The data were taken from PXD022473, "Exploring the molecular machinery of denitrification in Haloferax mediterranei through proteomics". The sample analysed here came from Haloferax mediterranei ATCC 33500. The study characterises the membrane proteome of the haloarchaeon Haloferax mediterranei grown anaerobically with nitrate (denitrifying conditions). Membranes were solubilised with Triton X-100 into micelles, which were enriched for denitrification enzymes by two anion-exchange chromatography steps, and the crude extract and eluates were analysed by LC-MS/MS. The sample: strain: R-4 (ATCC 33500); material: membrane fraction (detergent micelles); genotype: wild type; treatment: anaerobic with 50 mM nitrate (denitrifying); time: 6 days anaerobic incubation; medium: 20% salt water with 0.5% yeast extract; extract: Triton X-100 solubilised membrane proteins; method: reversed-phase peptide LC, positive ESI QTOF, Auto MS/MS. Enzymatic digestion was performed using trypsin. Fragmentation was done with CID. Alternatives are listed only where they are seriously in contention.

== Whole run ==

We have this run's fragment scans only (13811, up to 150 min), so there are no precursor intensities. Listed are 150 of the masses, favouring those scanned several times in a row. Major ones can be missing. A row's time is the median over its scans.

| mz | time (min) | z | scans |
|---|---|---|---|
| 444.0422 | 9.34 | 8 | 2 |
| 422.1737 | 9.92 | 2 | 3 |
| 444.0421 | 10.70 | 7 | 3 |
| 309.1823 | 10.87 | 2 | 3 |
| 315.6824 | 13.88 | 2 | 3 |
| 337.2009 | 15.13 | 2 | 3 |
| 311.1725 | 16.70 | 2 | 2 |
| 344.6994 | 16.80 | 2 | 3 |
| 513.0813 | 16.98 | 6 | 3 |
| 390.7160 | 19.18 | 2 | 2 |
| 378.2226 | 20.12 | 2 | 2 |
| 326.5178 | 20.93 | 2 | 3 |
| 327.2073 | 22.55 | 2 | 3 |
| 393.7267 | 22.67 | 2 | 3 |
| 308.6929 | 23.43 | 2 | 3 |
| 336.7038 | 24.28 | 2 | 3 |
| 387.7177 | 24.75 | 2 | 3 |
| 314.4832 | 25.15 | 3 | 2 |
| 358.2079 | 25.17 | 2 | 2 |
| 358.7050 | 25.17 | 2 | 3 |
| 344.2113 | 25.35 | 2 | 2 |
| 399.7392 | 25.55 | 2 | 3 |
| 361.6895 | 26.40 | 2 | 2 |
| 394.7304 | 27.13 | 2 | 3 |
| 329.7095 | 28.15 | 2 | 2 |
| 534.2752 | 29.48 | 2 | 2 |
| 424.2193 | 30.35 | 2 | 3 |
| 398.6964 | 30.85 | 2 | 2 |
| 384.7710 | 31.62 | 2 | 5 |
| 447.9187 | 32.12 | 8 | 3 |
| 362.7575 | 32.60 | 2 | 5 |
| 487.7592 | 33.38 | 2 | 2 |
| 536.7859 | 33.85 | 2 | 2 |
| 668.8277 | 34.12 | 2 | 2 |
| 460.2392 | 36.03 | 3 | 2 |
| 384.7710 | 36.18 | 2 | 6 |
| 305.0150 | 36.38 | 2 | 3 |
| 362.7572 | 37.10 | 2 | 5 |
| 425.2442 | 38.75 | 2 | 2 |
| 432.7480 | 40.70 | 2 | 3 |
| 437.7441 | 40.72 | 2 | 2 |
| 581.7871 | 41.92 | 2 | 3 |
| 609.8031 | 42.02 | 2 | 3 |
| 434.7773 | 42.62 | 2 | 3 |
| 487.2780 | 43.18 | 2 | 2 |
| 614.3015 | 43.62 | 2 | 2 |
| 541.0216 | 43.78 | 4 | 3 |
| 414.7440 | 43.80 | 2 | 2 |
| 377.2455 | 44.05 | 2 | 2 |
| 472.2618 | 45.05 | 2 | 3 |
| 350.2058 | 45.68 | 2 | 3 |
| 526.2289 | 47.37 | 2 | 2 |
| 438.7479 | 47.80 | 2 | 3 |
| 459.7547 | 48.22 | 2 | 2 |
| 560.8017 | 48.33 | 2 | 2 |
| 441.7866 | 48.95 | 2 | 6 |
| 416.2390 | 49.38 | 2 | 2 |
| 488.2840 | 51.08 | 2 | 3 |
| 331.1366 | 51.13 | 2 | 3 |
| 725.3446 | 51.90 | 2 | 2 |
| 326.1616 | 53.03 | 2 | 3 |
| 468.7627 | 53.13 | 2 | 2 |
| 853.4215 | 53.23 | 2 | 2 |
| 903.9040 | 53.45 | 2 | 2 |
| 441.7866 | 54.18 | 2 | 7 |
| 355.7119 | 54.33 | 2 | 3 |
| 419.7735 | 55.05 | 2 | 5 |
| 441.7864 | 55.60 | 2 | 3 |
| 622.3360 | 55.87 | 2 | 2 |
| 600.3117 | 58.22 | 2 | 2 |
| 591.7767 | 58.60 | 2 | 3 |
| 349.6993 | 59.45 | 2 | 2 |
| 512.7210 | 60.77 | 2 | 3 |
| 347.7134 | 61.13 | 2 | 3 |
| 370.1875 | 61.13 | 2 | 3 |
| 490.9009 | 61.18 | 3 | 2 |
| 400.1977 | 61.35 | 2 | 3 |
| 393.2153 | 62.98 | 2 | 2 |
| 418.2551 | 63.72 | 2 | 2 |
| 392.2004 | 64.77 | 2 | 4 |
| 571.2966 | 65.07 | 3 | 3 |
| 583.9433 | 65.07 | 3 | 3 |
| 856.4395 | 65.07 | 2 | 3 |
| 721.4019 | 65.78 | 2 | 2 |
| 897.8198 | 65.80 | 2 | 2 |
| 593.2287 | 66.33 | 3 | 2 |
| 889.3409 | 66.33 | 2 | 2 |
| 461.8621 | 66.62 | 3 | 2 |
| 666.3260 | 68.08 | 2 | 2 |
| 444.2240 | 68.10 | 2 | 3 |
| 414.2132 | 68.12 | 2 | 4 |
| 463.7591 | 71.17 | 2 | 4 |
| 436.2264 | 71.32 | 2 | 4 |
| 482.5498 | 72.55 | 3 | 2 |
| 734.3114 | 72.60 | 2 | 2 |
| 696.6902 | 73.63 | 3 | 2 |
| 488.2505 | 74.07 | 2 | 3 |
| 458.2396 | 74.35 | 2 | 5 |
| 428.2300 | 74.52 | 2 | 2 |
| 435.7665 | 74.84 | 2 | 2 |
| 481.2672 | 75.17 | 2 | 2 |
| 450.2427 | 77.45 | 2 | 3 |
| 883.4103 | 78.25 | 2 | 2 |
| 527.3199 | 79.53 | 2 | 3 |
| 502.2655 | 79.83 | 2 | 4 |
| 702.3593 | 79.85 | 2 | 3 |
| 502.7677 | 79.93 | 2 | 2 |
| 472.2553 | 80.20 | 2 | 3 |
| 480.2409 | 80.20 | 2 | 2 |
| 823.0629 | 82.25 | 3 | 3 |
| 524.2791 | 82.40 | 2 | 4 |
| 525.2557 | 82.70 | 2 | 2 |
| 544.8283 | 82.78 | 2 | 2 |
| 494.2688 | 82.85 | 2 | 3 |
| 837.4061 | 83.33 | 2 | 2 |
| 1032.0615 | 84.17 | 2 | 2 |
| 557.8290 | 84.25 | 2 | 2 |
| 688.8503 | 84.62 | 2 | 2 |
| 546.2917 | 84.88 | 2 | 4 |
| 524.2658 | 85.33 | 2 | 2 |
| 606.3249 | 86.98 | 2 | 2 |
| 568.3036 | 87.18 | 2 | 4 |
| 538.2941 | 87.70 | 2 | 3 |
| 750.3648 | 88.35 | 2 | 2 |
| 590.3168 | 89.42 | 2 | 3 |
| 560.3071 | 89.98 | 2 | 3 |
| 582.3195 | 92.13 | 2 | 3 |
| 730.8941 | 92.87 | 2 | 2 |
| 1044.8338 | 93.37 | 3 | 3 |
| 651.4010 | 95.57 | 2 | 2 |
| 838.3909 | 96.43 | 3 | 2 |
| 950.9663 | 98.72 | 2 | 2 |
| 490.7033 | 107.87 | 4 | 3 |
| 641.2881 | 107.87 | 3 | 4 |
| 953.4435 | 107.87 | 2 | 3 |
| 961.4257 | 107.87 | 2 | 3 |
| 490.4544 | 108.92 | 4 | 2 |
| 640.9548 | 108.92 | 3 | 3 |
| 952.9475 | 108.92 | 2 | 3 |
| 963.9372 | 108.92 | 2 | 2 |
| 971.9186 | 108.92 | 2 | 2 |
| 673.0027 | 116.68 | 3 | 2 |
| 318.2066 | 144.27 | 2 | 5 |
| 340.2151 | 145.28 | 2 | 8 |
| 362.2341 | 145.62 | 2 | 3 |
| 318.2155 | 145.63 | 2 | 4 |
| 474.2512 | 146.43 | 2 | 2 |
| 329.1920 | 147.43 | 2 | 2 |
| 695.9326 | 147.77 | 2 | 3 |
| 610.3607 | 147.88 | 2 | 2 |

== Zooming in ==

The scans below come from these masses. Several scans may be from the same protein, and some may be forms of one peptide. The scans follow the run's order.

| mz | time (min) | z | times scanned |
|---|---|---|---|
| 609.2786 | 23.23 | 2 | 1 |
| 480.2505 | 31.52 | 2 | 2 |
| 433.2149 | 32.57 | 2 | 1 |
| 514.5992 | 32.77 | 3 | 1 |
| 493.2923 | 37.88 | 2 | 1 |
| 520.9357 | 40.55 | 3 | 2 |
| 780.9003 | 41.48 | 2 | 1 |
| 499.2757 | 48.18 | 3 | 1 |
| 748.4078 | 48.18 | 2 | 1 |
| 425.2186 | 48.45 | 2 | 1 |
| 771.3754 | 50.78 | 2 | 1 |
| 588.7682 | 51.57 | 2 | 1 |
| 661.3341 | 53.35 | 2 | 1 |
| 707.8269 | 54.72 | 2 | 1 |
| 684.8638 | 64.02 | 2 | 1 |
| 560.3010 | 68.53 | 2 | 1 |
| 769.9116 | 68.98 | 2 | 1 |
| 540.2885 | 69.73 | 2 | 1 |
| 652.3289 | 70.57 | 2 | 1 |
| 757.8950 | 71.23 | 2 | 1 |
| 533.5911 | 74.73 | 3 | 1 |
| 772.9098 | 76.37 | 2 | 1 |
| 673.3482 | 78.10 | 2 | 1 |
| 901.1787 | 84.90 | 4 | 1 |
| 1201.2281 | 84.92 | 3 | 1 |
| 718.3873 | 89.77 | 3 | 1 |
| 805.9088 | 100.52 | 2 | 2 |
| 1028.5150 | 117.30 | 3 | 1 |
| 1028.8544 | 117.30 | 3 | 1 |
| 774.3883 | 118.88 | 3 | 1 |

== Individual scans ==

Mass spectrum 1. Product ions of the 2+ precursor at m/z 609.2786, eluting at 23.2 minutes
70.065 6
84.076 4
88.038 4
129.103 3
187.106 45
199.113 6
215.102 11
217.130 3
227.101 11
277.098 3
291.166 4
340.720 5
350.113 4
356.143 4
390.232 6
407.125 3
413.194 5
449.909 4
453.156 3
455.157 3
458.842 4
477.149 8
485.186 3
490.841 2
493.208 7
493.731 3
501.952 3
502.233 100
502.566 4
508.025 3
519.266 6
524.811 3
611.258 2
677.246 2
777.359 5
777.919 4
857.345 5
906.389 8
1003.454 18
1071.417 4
Likeliest peptide: DVPEEEEVGSK, near certain, 99%
Protein: Uncharacterized protein (BM92_12045, M0IRM1)
Ion assignments:
  291.166 y3
  390.232 y4
  777.359 y7
  906.389 y8
  1003.454 y9
  502.233 y9^2
  215.102 b2
  129.103 y1-H2O
  88.038 a1
  187.106 a2
  227.101 internal-PE
  356.143 internal-PEE
  485.186 internal-PEEE
  70.065 imm P

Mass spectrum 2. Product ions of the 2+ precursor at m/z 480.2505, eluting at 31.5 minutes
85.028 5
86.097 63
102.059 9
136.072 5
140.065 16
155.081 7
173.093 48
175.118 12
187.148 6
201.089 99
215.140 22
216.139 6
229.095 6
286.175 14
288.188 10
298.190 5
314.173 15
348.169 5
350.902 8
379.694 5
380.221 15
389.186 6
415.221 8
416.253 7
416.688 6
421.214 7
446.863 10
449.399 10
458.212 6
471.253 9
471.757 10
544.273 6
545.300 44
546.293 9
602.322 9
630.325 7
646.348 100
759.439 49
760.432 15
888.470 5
Likeliest peptide: no peptide assigned

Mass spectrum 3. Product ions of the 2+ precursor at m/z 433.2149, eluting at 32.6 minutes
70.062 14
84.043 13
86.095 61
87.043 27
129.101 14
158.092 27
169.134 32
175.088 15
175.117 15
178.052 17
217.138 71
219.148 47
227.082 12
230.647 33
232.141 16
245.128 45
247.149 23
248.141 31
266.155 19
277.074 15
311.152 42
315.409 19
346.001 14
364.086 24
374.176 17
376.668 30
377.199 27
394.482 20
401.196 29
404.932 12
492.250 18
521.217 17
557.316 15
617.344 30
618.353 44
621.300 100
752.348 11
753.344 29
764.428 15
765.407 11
Likeliest peptide: LMEM[+15.9949]LGR, near certain, 99%
Protein: Uncharacterized protein (BM92_12770, M0IVX8)
Ion assignments:
  175.117 y1
  232.141 y2
  621.300 y5
  311.152 y5^2
  752.348 y6
  376.668 y6^2
  245.128 b2
  374.176 b3
  521.217 b4
  158.092 y1-NH3
  217.138 a2
  84.043 imm E-H2O
  86.095 imm L/I

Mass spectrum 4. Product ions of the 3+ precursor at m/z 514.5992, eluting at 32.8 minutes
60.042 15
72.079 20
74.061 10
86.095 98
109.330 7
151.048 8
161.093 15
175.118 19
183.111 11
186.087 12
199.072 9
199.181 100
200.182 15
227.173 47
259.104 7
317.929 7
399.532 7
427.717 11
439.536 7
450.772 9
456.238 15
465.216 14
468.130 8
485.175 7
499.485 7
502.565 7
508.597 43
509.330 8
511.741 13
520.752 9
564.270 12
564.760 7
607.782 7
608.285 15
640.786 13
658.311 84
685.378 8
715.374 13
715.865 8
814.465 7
Likeliest peptide: IITSSEGGVSHDAIR, very likely, 90%
Protein: Gas vesicle protein F (gvpF, Q02231)
Ion assignments:
  175.118 y1
  427.717 y8^2
  456.238 y9^2
  520.752 y10^2
  564.270 y11^2
  607.782 y12^2
  658.311 y13^2
  227.173 b2
  511.741 y10-H2O^2
  199.181 a2
  508.597 parent-H2O^3
  72.079 imm V
  86.095 imm L/I

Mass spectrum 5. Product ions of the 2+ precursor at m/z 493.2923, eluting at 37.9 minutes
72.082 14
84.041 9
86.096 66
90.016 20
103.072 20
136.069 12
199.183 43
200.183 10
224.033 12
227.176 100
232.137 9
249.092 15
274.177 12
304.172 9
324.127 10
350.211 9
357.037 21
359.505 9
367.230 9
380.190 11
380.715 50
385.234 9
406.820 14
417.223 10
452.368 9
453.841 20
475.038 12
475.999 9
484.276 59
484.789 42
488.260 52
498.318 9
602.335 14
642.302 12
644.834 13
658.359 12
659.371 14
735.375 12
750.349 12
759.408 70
Likeliest peptide: LLTGIANQR, near certain, 98%
Protein: Histidinol phosphatase (HFX_1048, I3R3F4)
Ion assignments:
  417.223 y3
  488.260 y4
  658.359 y6
  759.408 y7
  227.176 b2
  367.230 b4-H2O
  199.183 a2
  86.096 imm L/I

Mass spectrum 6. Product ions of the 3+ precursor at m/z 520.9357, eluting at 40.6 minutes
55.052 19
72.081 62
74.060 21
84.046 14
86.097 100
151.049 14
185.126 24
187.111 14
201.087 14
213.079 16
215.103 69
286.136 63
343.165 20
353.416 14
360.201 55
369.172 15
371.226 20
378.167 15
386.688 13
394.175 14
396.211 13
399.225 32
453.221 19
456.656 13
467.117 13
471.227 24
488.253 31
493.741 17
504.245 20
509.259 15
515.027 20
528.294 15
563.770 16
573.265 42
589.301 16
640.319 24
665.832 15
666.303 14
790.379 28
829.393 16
Likeliest peptide: VDAIGTTLSNTQANR, near certain, 99%
Protein: ABC transporter substrate-binding protein (oppA, I3R5P9)
Ion assignments:
  360.201 y3
  488.253 y4
  589.301 y5
  790.379 y7
  215.103 b2
  286.136 b3
  399.225 b4
  471.227 y4-NH3
  386.688 y7-H2O^2
  640.319 b7-H2O
  187.111 a2
  371.226 a4
  72.081 imm V
  74.060 imm T
  86.097 imm L/I

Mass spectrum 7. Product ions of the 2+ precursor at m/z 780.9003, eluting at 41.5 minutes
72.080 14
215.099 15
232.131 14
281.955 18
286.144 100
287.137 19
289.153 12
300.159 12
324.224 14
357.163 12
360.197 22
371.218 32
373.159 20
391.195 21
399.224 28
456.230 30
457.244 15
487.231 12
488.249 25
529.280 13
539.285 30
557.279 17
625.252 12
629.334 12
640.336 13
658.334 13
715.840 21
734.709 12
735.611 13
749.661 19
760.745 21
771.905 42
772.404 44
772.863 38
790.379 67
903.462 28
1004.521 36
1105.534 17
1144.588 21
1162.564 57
Same neutral mass as scan 6, in a different charge state. Recurring here: scan 6's b2, b3, b4, y3, y4 and y7.
Likeliest peptide: VDAIGTTLSNTQANR, near certain, 99%
Protein: ABC transporter substrate-binding protein (oppA, I3R5P9)
Ion assignments:
  360.197 y3
  488.249 y4
  790.379 y7
  903.462 y8
  1004.521 y9
  1162.564 y11
  215.099 b2
  286.144 b3
  399.224 b4
  658.334 b7
  1144.588 y11-H2O
  629.334 y12-H2O^2
  539.285 b6-H2O
  640.336 b7-H2O
  771.905 parent-H2O^2
  772.404 parent-NH3^2
  72.080 imm V

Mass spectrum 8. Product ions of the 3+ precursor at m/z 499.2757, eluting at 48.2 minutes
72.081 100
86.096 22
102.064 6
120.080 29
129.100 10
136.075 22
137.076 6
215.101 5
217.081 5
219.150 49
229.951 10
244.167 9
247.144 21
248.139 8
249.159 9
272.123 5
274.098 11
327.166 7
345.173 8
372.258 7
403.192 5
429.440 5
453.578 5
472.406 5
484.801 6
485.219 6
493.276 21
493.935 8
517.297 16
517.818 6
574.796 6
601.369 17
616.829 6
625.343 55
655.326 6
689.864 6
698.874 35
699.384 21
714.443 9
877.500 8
Likeliest peptide: VFTDGVYITQKPK, near certain, 99%
Protein: Large ribosomal subunit protein uL6 (rplF, I3R7P3)
Ion assignments:
  244.167 y2
  372.258 y3
  601.369 y5
  714.443 y6
  877.500 y7
  517.297 y9^2
  625.343 y11^2
  698.874 y12^2
  247.144 b2
  129.100 y1-H2O
  616.829 y11-NH3^2
  689.864 y12-H2O^2
  219.150 a2
  493.276 parent-H2O^3
  217.081 internal-TD
  272.123 internal-DGV
  72.081 imm V
  86.096 imm L/I
  120.080 imm F
  136.075 imm Y

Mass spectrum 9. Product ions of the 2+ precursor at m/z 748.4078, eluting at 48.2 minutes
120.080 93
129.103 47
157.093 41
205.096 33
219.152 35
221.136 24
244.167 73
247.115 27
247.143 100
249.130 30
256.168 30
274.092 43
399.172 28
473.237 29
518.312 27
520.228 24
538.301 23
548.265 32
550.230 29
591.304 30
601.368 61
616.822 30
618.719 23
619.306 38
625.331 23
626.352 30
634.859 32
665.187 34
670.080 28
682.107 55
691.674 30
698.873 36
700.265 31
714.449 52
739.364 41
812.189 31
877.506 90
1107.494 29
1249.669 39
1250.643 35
Same neutral mass as scan 8, at another charge and at about the same time. Recurring here: that scan's b2, y2, y5, y6, y7, y11^2 and y12^2.
Likeliest peptide: VFTDGVYITQKPK, near certain, 99%
Protein: Large ribosomal subunit protein uL6 (rplF, I3R7P3)
Ion assignments:
  244.167 y2
  601.368 y5
  714.449 y6
  877.506 y7
  1249.669 y11
  625.331 y11^2
  698.873 y12^2
  247.143 b2
  619.306 b6
  129.103 y1-H2O
  616.822 y11-NH3^2
  219.152 a2
  120.080 imm F

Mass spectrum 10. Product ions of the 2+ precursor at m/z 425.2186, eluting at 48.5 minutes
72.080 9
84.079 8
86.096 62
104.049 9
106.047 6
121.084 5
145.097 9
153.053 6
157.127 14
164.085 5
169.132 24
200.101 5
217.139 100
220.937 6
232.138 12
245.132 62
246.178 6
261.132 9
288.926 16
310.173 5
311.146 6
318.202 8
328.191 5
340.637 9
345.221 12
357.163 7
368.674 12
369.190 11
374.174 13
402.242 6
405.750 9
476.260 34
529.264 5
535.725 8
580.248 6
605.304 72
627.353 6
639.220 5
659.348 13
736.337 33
Against scan 3, the neutral mass is about 15.99 Da lighter. Recurring here: scan 3's b2, b3 and y2. Moved by the same mass, divided by the ion's charge: scan 3's y5 to 605.304, y6^2 to 368.674.
Likeliest peptide: LMEMLGR, near certain, 99%
Protein: Uncharacterized protein (BM92_12770, M0IVX8)
Ion assignments:
  232.138 y2
  345.221 y3
  476.260 y4
  605.304 y5
  736.337 y6
  368.674 y6^2
  245.132 b2
  374.174 b3
  328.191 y3-NH3
  217.139 a2
  86.096 imm L/I
  104.049 imm M

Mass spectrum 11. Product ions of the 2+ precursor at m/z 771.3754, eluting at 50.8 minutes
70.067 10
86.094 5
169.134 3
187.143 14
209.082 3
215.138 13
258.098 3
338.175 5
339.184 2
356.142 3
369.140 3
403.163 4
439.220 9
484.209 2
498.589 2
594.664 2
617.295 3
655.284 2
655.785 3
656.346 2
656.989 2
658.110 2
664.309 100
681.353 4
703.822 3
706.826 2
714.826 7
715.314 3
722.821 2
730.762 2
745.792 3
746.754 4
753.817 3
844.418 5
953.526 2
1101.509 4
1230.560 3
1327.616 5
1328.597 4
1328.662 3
Likeliest peptide: LTPEEQYEITYR, near certain, 99%
Protein: Uncharacterized protein (C439_09410, M0J454)
Ion assignments:
  681.353 y5
  844.418 y6
  1101.509 y8
  1230.560 y9
  1327.616 y10
  664.309 y10^2
  714.826 y11^2
  215.138 b2
  187.143 a2
  356.142 internal-PEE
  70.067 imm P

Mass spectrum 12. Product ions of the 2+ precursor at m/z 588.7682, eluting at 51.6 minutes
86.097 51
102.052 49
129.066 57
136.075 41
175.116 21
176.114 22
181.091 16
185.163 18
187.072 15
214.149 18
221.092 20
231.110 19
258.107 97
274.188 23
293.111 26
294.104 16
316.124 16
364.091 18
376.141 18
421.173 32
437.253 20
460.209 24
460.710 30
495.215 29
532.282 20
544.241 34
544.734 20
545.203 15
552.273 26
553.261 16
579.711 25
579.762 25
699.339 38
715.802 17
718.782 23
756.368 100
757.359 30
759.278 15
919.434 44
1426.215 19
Likeliest peptide: AGEYGFDYVR, near certain, 99%
Protein: Succinate--CoA ligase [ADP-forming] subunit beta (sucC, I3R7E5)
Ion assignments:
  175.116 y1
  274.188 y2
  437.253 y3
  552.273 y4
  699.339 y5
  756.368 y6
  919.434 y7
  553.261 y9^2
  129.066 b2
  258.107 b3
  421.173 b4
  544.241 y9-H2O^2
  544.734 y9-NH3^2
  579.762 parent-H2O^2
  187.072 internal-GE
  221.092 internal-YG
  293.111 internal-EY
  136.075 imm Y

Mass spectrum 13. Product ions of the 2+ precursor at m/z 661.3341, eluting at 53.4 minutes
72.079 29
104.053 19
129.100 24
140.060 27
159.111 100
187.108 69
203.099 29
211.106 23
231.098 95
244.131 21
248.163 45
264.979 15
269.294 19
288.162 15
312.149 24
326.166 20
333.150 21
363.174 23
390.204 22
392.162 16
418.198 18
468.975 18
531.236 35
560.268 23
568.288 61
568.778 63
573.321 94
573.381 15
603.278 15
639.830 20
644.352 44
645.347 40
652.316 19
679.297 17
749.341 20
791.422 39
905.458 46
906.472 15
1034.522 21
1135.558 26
Likeliest peptide: SVTENFAPLDTK, near certain, 99%
Protein: ABC transporter substrate-binding protein (oppA, I3R5P9)
Ion assignments:
  248.163 y2
  573.321 y5
  644.352 y6
  791.422 y7
  905.458 y8
  1034.522 y9
  1135.558 y10
  568.288 y10^2
  187.108 b2
  531.236 b5
  749.341 b7
  159.111 a2
  652.316 parent-H2O^2
  231.098 internal-TE
  72.079 imm V

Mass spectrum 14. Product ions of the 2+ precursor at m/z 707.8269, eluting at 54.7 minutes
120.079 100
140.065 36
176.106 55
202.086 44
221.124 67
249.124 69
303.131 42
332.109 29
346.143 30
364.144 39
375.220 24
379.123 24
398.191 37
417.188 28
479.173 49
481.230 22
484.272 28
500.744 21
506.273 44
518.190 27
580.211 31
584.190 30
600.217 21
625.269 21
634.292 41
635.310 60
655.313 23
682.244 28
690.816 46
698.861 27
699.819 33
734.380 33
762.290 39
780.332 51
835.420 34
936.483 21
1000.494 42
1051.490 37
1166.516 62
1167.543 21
Likeliest peptide: FTDDTTVEMSLR, near certain, 99%
Protein: ABC transporter substrate-binding protein (oppA, I3R5P9)
Ion assignments:
  506.273 y4
  635.310 y5
  734.380 y6
  835.420 y7
  936.483 y8
  1051.490 y9
  1166.516 y10
  634.292 y11^2
  249.124 b2
  364.144 b3
  479.173 b4
  580.211 b5
  780.332 b7
  346.143 b3-H2O
  221.124 a2
  120.079 imm F

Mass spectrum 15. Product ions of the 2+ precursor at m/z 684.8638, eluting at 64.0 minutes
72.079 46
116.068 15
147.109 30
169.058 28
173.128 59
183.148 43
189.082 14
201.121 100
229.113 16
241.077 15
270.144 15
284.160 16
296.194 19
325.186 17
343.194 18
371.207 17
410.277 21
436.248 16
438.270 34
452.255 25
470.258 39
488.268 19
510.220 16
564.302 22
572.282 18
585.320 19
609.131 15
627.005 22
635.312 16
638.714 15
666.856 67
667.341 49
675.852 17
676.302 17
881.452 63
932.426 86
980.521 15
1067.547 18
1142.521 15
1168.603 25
Likeliest peptide: VTTSVTLDELYK, very likely, 90%
Protein: Uncharacterized protein (BM92_12045, M0IRM1)
Ion assignments:
  147.109 y1
  881.452 y7
  980.521 y8
  1067.547 y9
  1168.603 y10
  201.121 b2
  488.268 b5
  284.160 b3-H2O
  470.258 b5-H2O
  173.128 a2
  675.852 parent-H2O^2
  72.079 imm V

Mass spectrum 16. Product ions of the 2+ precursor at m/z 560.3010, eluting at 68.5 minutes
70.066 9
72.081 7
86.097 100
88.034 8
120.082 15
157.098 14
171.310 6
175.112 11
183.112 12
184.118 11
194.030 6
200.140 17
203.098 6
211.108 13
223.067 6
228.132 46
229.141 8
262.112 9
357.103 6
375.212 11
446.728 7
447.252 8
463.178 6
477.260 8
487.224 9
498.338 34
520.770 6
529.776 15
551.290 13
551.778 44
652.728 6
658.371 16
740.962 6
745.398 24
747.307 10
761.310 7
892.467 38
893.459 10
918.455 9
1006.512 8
Likeliest peptide: LNFSC[+57.0215]PLIR, near certain, 99%
Protein: ABC transporter substrate-binding protein (oppA, I3R5P9)
Ion assignments:
  498.338 y4
  658.371 y5
  745.398 y6
  892.467 y7
  1006.512 y8
  228.132 b2
  211.108 b2-NH3
  200.140 a2
  551.290 parent-H2O^2
  70.066 imm P
  86.097 imm L/I
  120.082 imm F

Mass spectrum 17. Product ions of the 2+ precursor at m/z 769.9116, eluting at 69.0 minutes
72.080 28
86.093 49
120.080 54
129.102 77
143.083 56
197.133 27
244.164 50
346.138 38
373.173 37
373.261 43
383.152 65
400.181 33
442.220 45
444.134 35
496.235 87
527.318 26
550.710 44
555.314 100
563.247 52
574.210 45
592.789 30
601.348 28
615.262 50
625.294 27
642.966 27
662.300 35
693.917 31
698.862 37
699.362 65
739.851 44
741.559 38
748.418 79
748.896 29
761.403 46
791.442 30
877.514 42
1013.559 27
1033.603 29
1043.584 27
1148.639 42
Likeliest peptide: [+43.0058]-VFTDGVYITQKPK, very likely, 90%
Protein: Large ribosomal subunit protein uL6 (rplF, I3R7P3)
Ion assignments:
  244.164 y2
  877.514 y7
  1033.603 y9
  1148.639 y10
  143.083 b1
  563.247 b5
  129.102 y1-H2O
  761.403 parent-NH3^2
  373.173 internal-TDGV
  72.080 imm V
  86.093 imm L/I
  120.080 imm F

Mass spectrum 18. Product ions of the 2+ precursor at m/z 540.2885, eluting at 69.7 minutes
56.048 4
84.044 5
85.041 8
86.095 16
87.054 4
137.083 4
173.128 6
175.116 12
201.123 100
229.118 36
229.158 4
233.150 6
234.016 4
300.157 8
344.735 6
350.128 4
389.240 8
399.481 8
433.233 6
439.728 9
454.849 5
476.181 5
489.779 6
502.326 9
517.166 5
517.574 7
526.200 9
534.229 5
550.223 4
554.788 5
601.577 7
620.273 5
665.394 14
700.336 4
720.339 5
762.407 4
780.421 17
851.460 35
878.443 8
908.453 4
Likeliest peptide: DIADYLITR, near certain, 99%
Protein: Phosphoesterase (idsA, I3R852)
Ion assignments:
  175.116 y1
  502.326 y4
  665.394 y5
  780.421 y6
  851.460 y7
  229.118 b2
  300.157 b3
  762.407 y6-H2O
  201.123 a2
  86.095 imm L/I

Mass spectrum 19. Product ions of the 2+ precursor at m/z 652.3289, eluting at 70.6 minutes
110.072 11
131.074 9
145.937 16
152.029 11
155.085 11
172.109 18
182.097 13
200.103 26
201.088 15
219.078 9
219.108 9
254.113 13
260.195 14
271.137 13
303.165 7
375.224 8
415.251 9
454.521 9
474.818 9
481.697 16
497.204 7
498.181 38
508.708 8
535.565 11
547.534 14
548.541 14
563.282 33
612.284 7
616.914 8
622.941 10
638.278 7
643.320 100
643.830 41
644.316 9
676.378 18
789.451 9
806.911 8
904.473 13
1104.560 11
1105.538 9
Likeliest peptide: QAAEDILGMDLK, near certain, 99%
Protein: Succinate--CoA ligase [ADP-forming] subunit beta (sucC, I3R7E5)
Ion assignments:
  260.195 y2
  375.224 y3
  563.282 y5
  676.378 y6
  789.451 y7
  904.473 y8
  1104.560 y10
  200.103 b2
  271.137 b3
  254.113 b3-NH3
  497.204 b5-H2O
  498.181 b5-NH3
  172.109 a2
  643.320 parent-H2O^2
  643.830 parent-NH3^2
  201.088 internal-AE

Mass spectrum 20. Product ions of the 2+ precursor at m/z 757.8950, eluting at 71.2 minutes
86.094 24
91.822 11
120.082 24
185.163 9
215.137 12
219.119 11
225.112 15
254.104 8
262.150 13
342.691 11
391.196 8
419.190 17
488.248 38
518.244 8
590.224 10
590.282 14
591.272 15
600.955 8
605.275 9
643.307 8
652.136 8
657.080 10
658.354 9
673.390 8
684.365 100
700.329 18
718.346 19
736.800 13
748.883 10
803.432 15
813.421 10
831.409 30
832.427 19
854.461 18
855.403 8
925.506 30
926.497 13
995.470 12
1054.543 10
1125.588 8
Likeliest peptide: EIFAEAGIPVPESR, near certain, 99%
Protein: Succinate--CoA ligase [ADP-forming] subunit beta (sucC, I3R7E5)
Ion assignments:
  262.150 y2
  391.196 y3
  488.248 y4
  684.365 y6
  854.461 y8
  925.506 y9
  1054.543 y10
  1125.588 y11
  590.282 b5
  718.346 b7
  831.409 b8
  643.307 b6-H2O
  700.329 b7-H2O
  813.421 b8-H2O
  215.137 a2
  803.432 a8
  748.883 parent-H2O^2
  419.190 internal-FAEA
  86.094 imm L/I
  120.082 imm F

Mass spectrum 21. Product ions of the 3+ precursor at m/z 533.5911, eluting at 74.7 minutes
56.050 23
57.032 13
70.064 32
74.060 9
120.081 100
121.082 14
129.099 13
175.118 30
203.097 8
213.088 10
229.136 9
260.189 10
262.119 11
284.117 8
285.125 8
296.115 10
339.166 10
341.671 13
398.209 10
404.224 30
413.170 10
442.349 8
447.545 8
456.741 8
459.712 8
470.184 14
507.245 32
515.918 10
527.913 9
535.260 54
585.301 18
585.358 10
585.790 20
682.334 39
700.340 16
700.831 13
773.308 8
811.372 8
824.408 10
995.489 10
Likeliest peptide: FNLSTPDAAFMTQR, very likely, 90%
Protein: ABC transporter substrate-binding protein (oppA, I3R5P9)
Ion assignments:
  175.118 y1
  404.224 y3
  535.260 y4
  682.334 y5
  341.671 y5^2
  824.408 y7
  262.119 b2
  527.913 parent-NH3^3
  213.088 internal-PD
  70.064 imm P
  74.060 imm T
  120.081 imm F

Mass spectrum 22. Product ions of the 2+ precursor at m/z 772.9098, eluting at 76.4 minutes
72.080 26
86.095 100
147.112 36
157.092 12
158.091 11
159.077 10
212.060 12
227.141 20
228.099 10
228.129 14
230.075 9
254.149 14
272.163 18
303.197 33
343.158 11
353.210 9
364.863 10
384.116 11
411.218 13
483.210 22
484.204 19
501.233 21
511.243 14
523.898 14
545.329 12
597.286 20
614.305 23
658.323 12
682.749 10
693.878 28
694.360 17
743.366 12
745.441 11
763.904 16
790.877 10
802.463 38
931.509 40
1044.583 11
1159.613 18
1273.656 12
Likeliest peptide: SALNDIEGTVELGVK, near certain, 99%
Protein: Gas vesicle protein F (gvpF, Q02231)
Ion assignments:
  147.112 y1
  303.197 y3
  545.329 y5
  745.441 y7
  802.463 y8
  931.509 y9
  1044.583 y10
  1159.613 y11
  1273.656 y12
  693.878 y13^2
  159.077 b2
  272.163 b3
  501.233 b5
  614.305 b6
  743.366 b7
  254.149 b3-H2O
  484.204 b5-NH3
  597.286 b6-NH3
  763.904 parent-H2O^2
  230.075 internal-ND
  343.158 internal-LND
  72.080 imm V
  86.095 imm L/I

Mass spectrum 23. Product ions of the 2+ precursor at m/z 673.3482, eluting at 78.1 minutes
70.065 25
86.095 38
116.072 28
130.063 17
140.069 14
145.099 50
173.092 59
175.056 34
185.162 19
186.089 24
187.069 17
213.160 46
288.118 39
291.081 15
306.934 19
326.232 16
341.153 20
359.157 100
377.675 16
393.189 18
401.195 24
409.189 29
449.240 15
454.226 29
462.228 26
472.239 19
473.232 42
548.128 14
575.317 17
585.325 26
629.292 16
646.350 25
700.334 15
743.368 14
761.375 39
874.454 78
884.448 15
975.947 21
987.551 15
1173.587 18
Likeliest peptide: TADAILDAITEGR, near certain, 99%
Protein: Histidinol phosphatase (HFX_1048, I3R3F4)
Ion assignments:
  462.228 y4
  575.317 y5
  646.350 y6
  761.375 y7
  874.454 y8
  987.551 y9
  173.092 b2
  288.118 b3
  359.157 b4
  472.239 b5
  585.325 b6
  743.368 y7-H2O
  454.226 b5-H2O
  145.099 a2
  187.069 internal-AD
  86.095 imm L/I

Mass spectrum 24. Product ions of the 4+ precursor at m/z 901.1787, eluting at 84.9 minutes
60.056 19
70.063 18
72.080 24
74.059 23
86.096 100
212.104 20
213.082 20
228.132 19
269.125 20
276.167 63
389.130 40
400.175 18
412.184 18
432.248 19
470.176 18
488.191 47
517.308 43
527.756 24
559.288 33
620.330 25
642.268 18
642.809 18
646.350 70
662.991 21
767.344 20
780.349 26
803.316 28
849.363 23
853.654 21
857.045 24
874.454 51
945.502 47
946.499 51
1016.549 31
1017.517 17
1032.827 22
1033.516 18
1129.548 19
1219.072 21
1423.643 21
Likeliest peptide: GDTDVQVDGEEVTLTGPDKEDVGQTAADIEQLTR, very likely, 90%
Protein: Large ribosomal subunit protein uL6 (rplF, I3R7P3)
Ion assignments:
  276.167 y2
  517.308 y4
  646.350 y5
  874.454 y7
  945.502 y8
  1016.549 y9
  559.288 y10^2
  389.130 b4
  488.191 b5
  228.132 internal-VQ
  70.063 imm P
  72.080 imm V
  74.059 imm T
  86.096 imm L/I
  946.499 y8 M+1

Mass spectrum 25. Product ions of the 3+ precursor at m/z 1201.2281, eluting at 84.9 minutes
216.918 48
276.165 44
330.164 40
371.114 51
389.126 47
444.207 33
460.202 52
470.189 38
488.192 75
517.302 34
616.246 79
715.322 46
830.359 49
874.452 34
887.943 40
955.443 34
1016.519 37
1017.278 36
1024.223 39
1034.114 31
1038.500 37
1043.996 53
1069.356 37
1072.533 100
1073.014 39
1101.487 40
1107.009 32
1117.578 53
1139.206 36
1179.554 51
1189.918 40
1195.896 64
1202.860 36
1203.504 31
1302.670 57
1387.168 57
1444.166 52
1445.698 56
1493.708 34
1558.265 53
The same neutral mass as scan 24, in a different charge state and at about the same time. The peaks in common include that scan's b4, b5, y2, y4 and y7.
Likeliest peptide: GDTDVQVDGEEVTLTGPDKEDVGQTAADIEQLTR, very likely, 90%
Protein: Large ribosomal subunit protein uL6 (rplF, I3R7P3)
Ion assignments:
  276.165 y2
  517.302 y4
  874.452 y7
  1016.519 y9
  1117.578 y10
  1302.670 y12
  1072.533 y20^2
  1444.166 y27^2
  1493.708 y28^2
  389.126 b4
  488.192 b5
  616.246 b6
  715.322 b7
  830.359 b8
  371.114 b4-H2O
  470.189 b5-H2O
  460.202 a5
  330.164 internal-EVT
  444.207 internal-TDVQ

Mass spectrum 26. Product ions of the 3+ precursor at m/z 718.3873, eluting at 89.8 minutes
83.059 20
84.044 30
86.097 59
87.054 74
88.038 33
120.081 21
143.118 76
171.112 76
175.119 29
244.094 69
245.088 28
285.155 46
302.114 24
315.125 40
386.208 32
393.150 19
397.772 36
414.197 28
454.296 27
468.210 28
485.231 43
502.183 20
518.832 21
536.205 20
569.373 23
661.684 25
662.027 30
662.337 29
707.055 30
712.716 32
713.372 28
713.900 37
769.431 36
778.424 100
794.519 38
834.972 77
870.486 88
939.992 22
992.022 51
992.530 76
Likeliest peptide: GINEALEQFDEIPKPVVVR, near certain, 99%
Protein: Succinate--CoA ligase [ADP-forming] subunit beta (sucC, I3R7E5)
Ion assignments:
  175.119 y1
  569.373 y5
  794.519 y7
  397.772 y7^2
  518.832 y9^2
  713.900 y12^2
  778.424 y13^2
  834.972 y14^2
  870.486 y15^2
  992.022 y17^2
  661.684 y17^3
  171.112 b2
  285.155 b3
  414.197 b4
  485.231 b5
  769.431 y13-H2O^2
  468.210 b5-NH3
  143.118 a2
  712.716 parent-NH3^3
  244.094 internal-NE
  84.044 imm E-H2O
  86.097 imm L/I
  87.054 imm N
  88.038 imm D
  120.081 imm F
  992.530 y17^2 M+1

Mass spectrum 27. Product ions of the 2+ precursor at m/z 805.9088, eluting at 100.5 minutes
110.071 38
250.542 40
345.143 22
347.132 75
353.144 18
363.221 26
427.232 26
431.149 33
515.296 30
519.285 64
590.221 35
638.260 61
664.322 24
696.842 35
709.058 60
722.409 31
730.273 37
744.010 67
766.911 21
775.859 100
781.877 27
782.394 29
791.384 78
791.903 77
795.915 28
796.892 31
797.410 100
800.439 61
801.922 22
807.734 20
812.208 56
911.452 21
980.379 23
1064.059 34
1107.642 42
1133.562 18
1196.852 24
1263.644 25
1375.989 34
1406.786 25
Likeliest peptide: unknown

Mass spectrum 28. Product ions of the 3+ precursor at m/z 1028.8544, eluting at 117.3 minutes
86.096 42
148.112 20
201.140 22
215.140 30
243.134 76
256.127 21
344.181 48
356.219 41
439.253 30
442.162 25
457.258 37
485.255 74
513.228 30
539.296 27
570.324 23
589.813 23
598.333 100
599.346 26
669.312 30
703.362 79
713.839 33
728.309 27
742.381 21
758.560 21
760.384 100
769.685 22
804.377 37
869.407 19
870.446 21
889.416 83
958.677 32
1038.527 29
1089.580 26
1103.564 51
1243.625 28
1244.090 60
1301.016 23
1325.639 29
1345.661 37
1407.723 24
Likeliest peptide: IEIEIPDEVSAEVSNLELTIEGPN[+0.9840]GSVTK as its M+1 isotope, long shot, 35%
Protein: Large ribosomal subunit protein uL6 (rplF, I3R7P3), if the peptide is right
Ion assignments:
  703.362 y7
  760.384 y8
  889.416 y9
  1103.564 y11
  1345.661 y13
  1243.625 y24^2
  243.134 b2
  356.219 b3
  485.255 b4
  598.333 b5
  1038.527 b9
  1325.639 b12
  742.381 y8-H2O
  215.140 a2
  344.181 internal-ELT
  86.096 imm L/I

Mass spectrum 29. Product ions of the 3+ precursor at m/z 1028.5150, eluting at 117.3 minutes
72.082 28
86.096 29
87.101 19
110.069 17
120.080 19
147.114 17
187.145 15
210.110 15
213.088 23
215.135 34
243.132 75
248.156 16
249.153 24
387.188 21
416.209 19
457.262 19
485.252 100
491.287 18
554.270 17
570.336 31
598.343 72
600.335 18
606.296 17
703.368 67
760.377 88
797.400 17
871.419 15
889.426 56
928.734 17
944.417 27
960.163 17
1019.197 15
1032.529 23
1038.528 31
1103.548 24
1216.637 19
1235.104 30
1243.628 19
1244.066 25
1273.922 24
Likeliest peptide: IEIEIPDEVSAEVSNLELTIEGPN[+0.9840]GSVTK, very likely, 85%
Protein: Large ribosomal subunit protein uL6 (rplF, I3R7P3)
Ion assignments:
  147.114 y1
  248.156 y2
  491.287 y5
  703.368 y7
  760.377 y8
  889.426 y9
  1103.548 y11
  1216.637 y12
  1243.628 y24^2
  243.132 b2
  485.252 b4
  598.343 b5
  1038.528 b9
  871.419 y9-H2O
  1235.104 y24-NH3^2
  215.135 a2
  457.262 a4
  213.088 internal-PD
  387.188 internal-EVSA
  72.082 imm V
  86.096 imm L/I

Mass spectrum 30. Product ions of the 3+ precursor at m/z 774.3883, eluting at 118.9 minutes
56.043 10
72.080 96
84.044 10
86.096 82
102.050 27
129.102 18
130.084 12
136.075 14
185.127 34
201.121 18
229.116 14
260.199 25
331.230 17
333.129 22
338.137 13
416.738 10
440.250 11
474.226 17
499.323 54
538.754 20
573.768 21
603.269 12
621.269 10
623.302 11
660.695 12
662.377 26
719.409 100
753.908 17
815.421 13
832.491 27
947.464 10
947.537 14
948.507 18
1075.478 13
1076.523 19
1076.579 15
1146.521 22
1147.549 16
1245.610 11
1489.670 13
Likeliest peptide: LASSVEEVMEAVEDIGYPAAIK, near certain, 99%
Protein: Succinate--CoA ligase [ADP-forming] subunit beta (sucC, I3R7E5)
Ion assignments:
  260.199 y2
  331.230 y3
  499.323 y5
  662.377 y6
  719.409 y7
  832.491 y8
  947.537 y9
  1076.579 y10
  185.127 b2
  815.421 b8
  1075.478 b10
  1146.521 b11
  1245.610 b12
  1489.670 b14
  129.102 y1-H2O
  130.084 y1-NH3
  440.250 b5-H2O
  229.116 internal-VE
  72.080 imm V
  84.044 imm E-H2O
  86.096 imm L/I
  136.075 imm Y

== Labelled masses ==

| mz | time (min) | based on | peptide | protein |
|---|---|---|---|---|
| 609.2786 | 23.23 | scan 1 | DVPEEEEVGSK | Uncharacterized protein (M0IRM1) |
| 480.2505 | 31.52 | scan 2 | not assigned | - |
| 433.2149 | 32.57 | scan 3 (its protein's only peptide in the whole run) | LMEM[+15.9949]LGR | Uncharacterized protein (M0IVX8) (rests on one peptide) |
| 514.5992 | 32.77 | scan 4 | IITSSEGGVSHDAIR | gvpF |
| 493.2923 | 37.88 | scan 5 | LLTGIANQR | Histidinol phosphatase (I3R3F4) |
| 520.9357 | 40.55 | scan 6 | VDAIGTTLSNTQANR | oppA |
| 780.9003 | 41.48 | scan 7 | VDAIGTTLSNTQANR | oppA |
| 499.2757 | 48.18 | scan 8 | VFTDGVYITQKPK | rplF |
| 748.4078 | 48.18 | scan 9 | VFTDGVYITQKPK | rplF |
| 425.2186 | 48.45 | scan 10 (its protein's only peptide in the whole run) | LMEMLGR | Uncharacterized protein (M0IVX8) (rests on one peptide) |
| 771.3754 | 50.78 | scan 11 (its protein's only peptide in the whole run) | LTPEEQYEITYR | Uncharacterized protein (M0J454) (rests on one peptide) |
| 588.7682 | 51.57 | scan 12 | AGEYGFDYVR | sucC |
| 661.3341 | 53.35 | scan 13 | SVTENFAPLDTK | oppA |
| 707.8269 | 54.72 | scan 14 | FTDDTTVEMSLR | oppA |
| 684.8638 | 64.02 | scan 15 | VTTSVTLDELYK | Uncharacterized protein (M0IRM1) |
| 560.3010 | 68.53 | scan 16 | LNFSC[+57.0215]PLIR | oppA |
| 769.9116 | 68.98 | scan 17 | [+43.0058]-VFTDGVYITQKPK | rplF |
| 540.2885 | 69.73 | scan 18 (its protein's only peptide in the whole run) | DIADYLITR | idsA (rests on one peptide) |
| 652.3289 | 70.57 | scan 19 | QAAEDILGMDLK | sucC |
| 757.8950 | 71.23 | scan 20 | EIFAEAGIPVPESR | sucC |
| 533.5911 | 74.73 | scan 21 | FNLSTPDAAFMTQR | oppA |
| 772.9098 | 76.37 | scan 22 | SALNDIEGTVELGVK | gvpF |
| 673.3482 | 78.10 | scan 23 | TADAILDAITEGR | Histidinol phosphatase (I3R3F4) |
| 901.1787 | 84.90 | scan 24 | GDTDVQVDGEEVTLTGPDKEDVGQTAADIEQLTR | rplF |
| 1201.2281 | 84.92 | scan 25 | GDTDVQVDGEEVTLTGPDKEDVGQTAADIEQLTR | rplF |
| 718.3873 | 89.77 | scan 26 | GINEALEQFDEIPKPVVVR | sucC |
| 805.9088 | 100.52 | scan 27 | not assigned | - |
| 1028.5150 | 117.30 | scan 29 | IEIEIPDEVSAEVSNLELTIEGPN[+0.9840]GSVTK | rplF |
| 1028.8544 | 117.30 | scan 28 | IEIEIPDEVSAEVSNLELTIEGPN[+0.9840]GSVTK as its M+1 isotope (only a guess) | rplF, if the peptide is right |
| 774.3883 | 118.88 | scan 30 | LASSVEEVMEAVEDIGYPAAIK | sucC |

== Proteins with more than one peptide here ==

- Scans 1 and 15: 2 peptides of Uncharacterized protein (BM92_12045, M0IRM1). These scans cover residues 36-58 of its 264 residues.
- Scans 4 and 22: 2 peptides of Gas vesicle protein F (gvpF, Q02231). These scans cover residues 103-132 of its 213 residues.
- Scans 5 and 23: 2 peptides of Histidinol phosphatase (HFX_1048, I3R3F4). These scans cover residues 137-145 and 182-194 of its 227 residues.
- Scans 6, 7, 13, 14, 16 and 21: 5 peptides of ABC transporter substrate-binding protein (oppA, I3R5P9). These scans cover residues 327-338, 389-402, 498-512 and 522-542 of its 648 residues.
- Scans 8, 9, 17, 24, 25 and 29: 3 peptides of Large ribosomal subunit protein uL6 (rplF, I3R7P3). These scans cover residues 4-32, 121-154 and 162-174 of its 178 residues. Scan 28 may belong here too.
- Scans 12, 19, 20, 26 and 30: 5 peptides of Succinate--CoA ligase [ADP-forming] subunit beta (sucC, I3R7E5). These scans cover residues 10-45, 70-81, 237-246 and 323-341 of its 381 residues.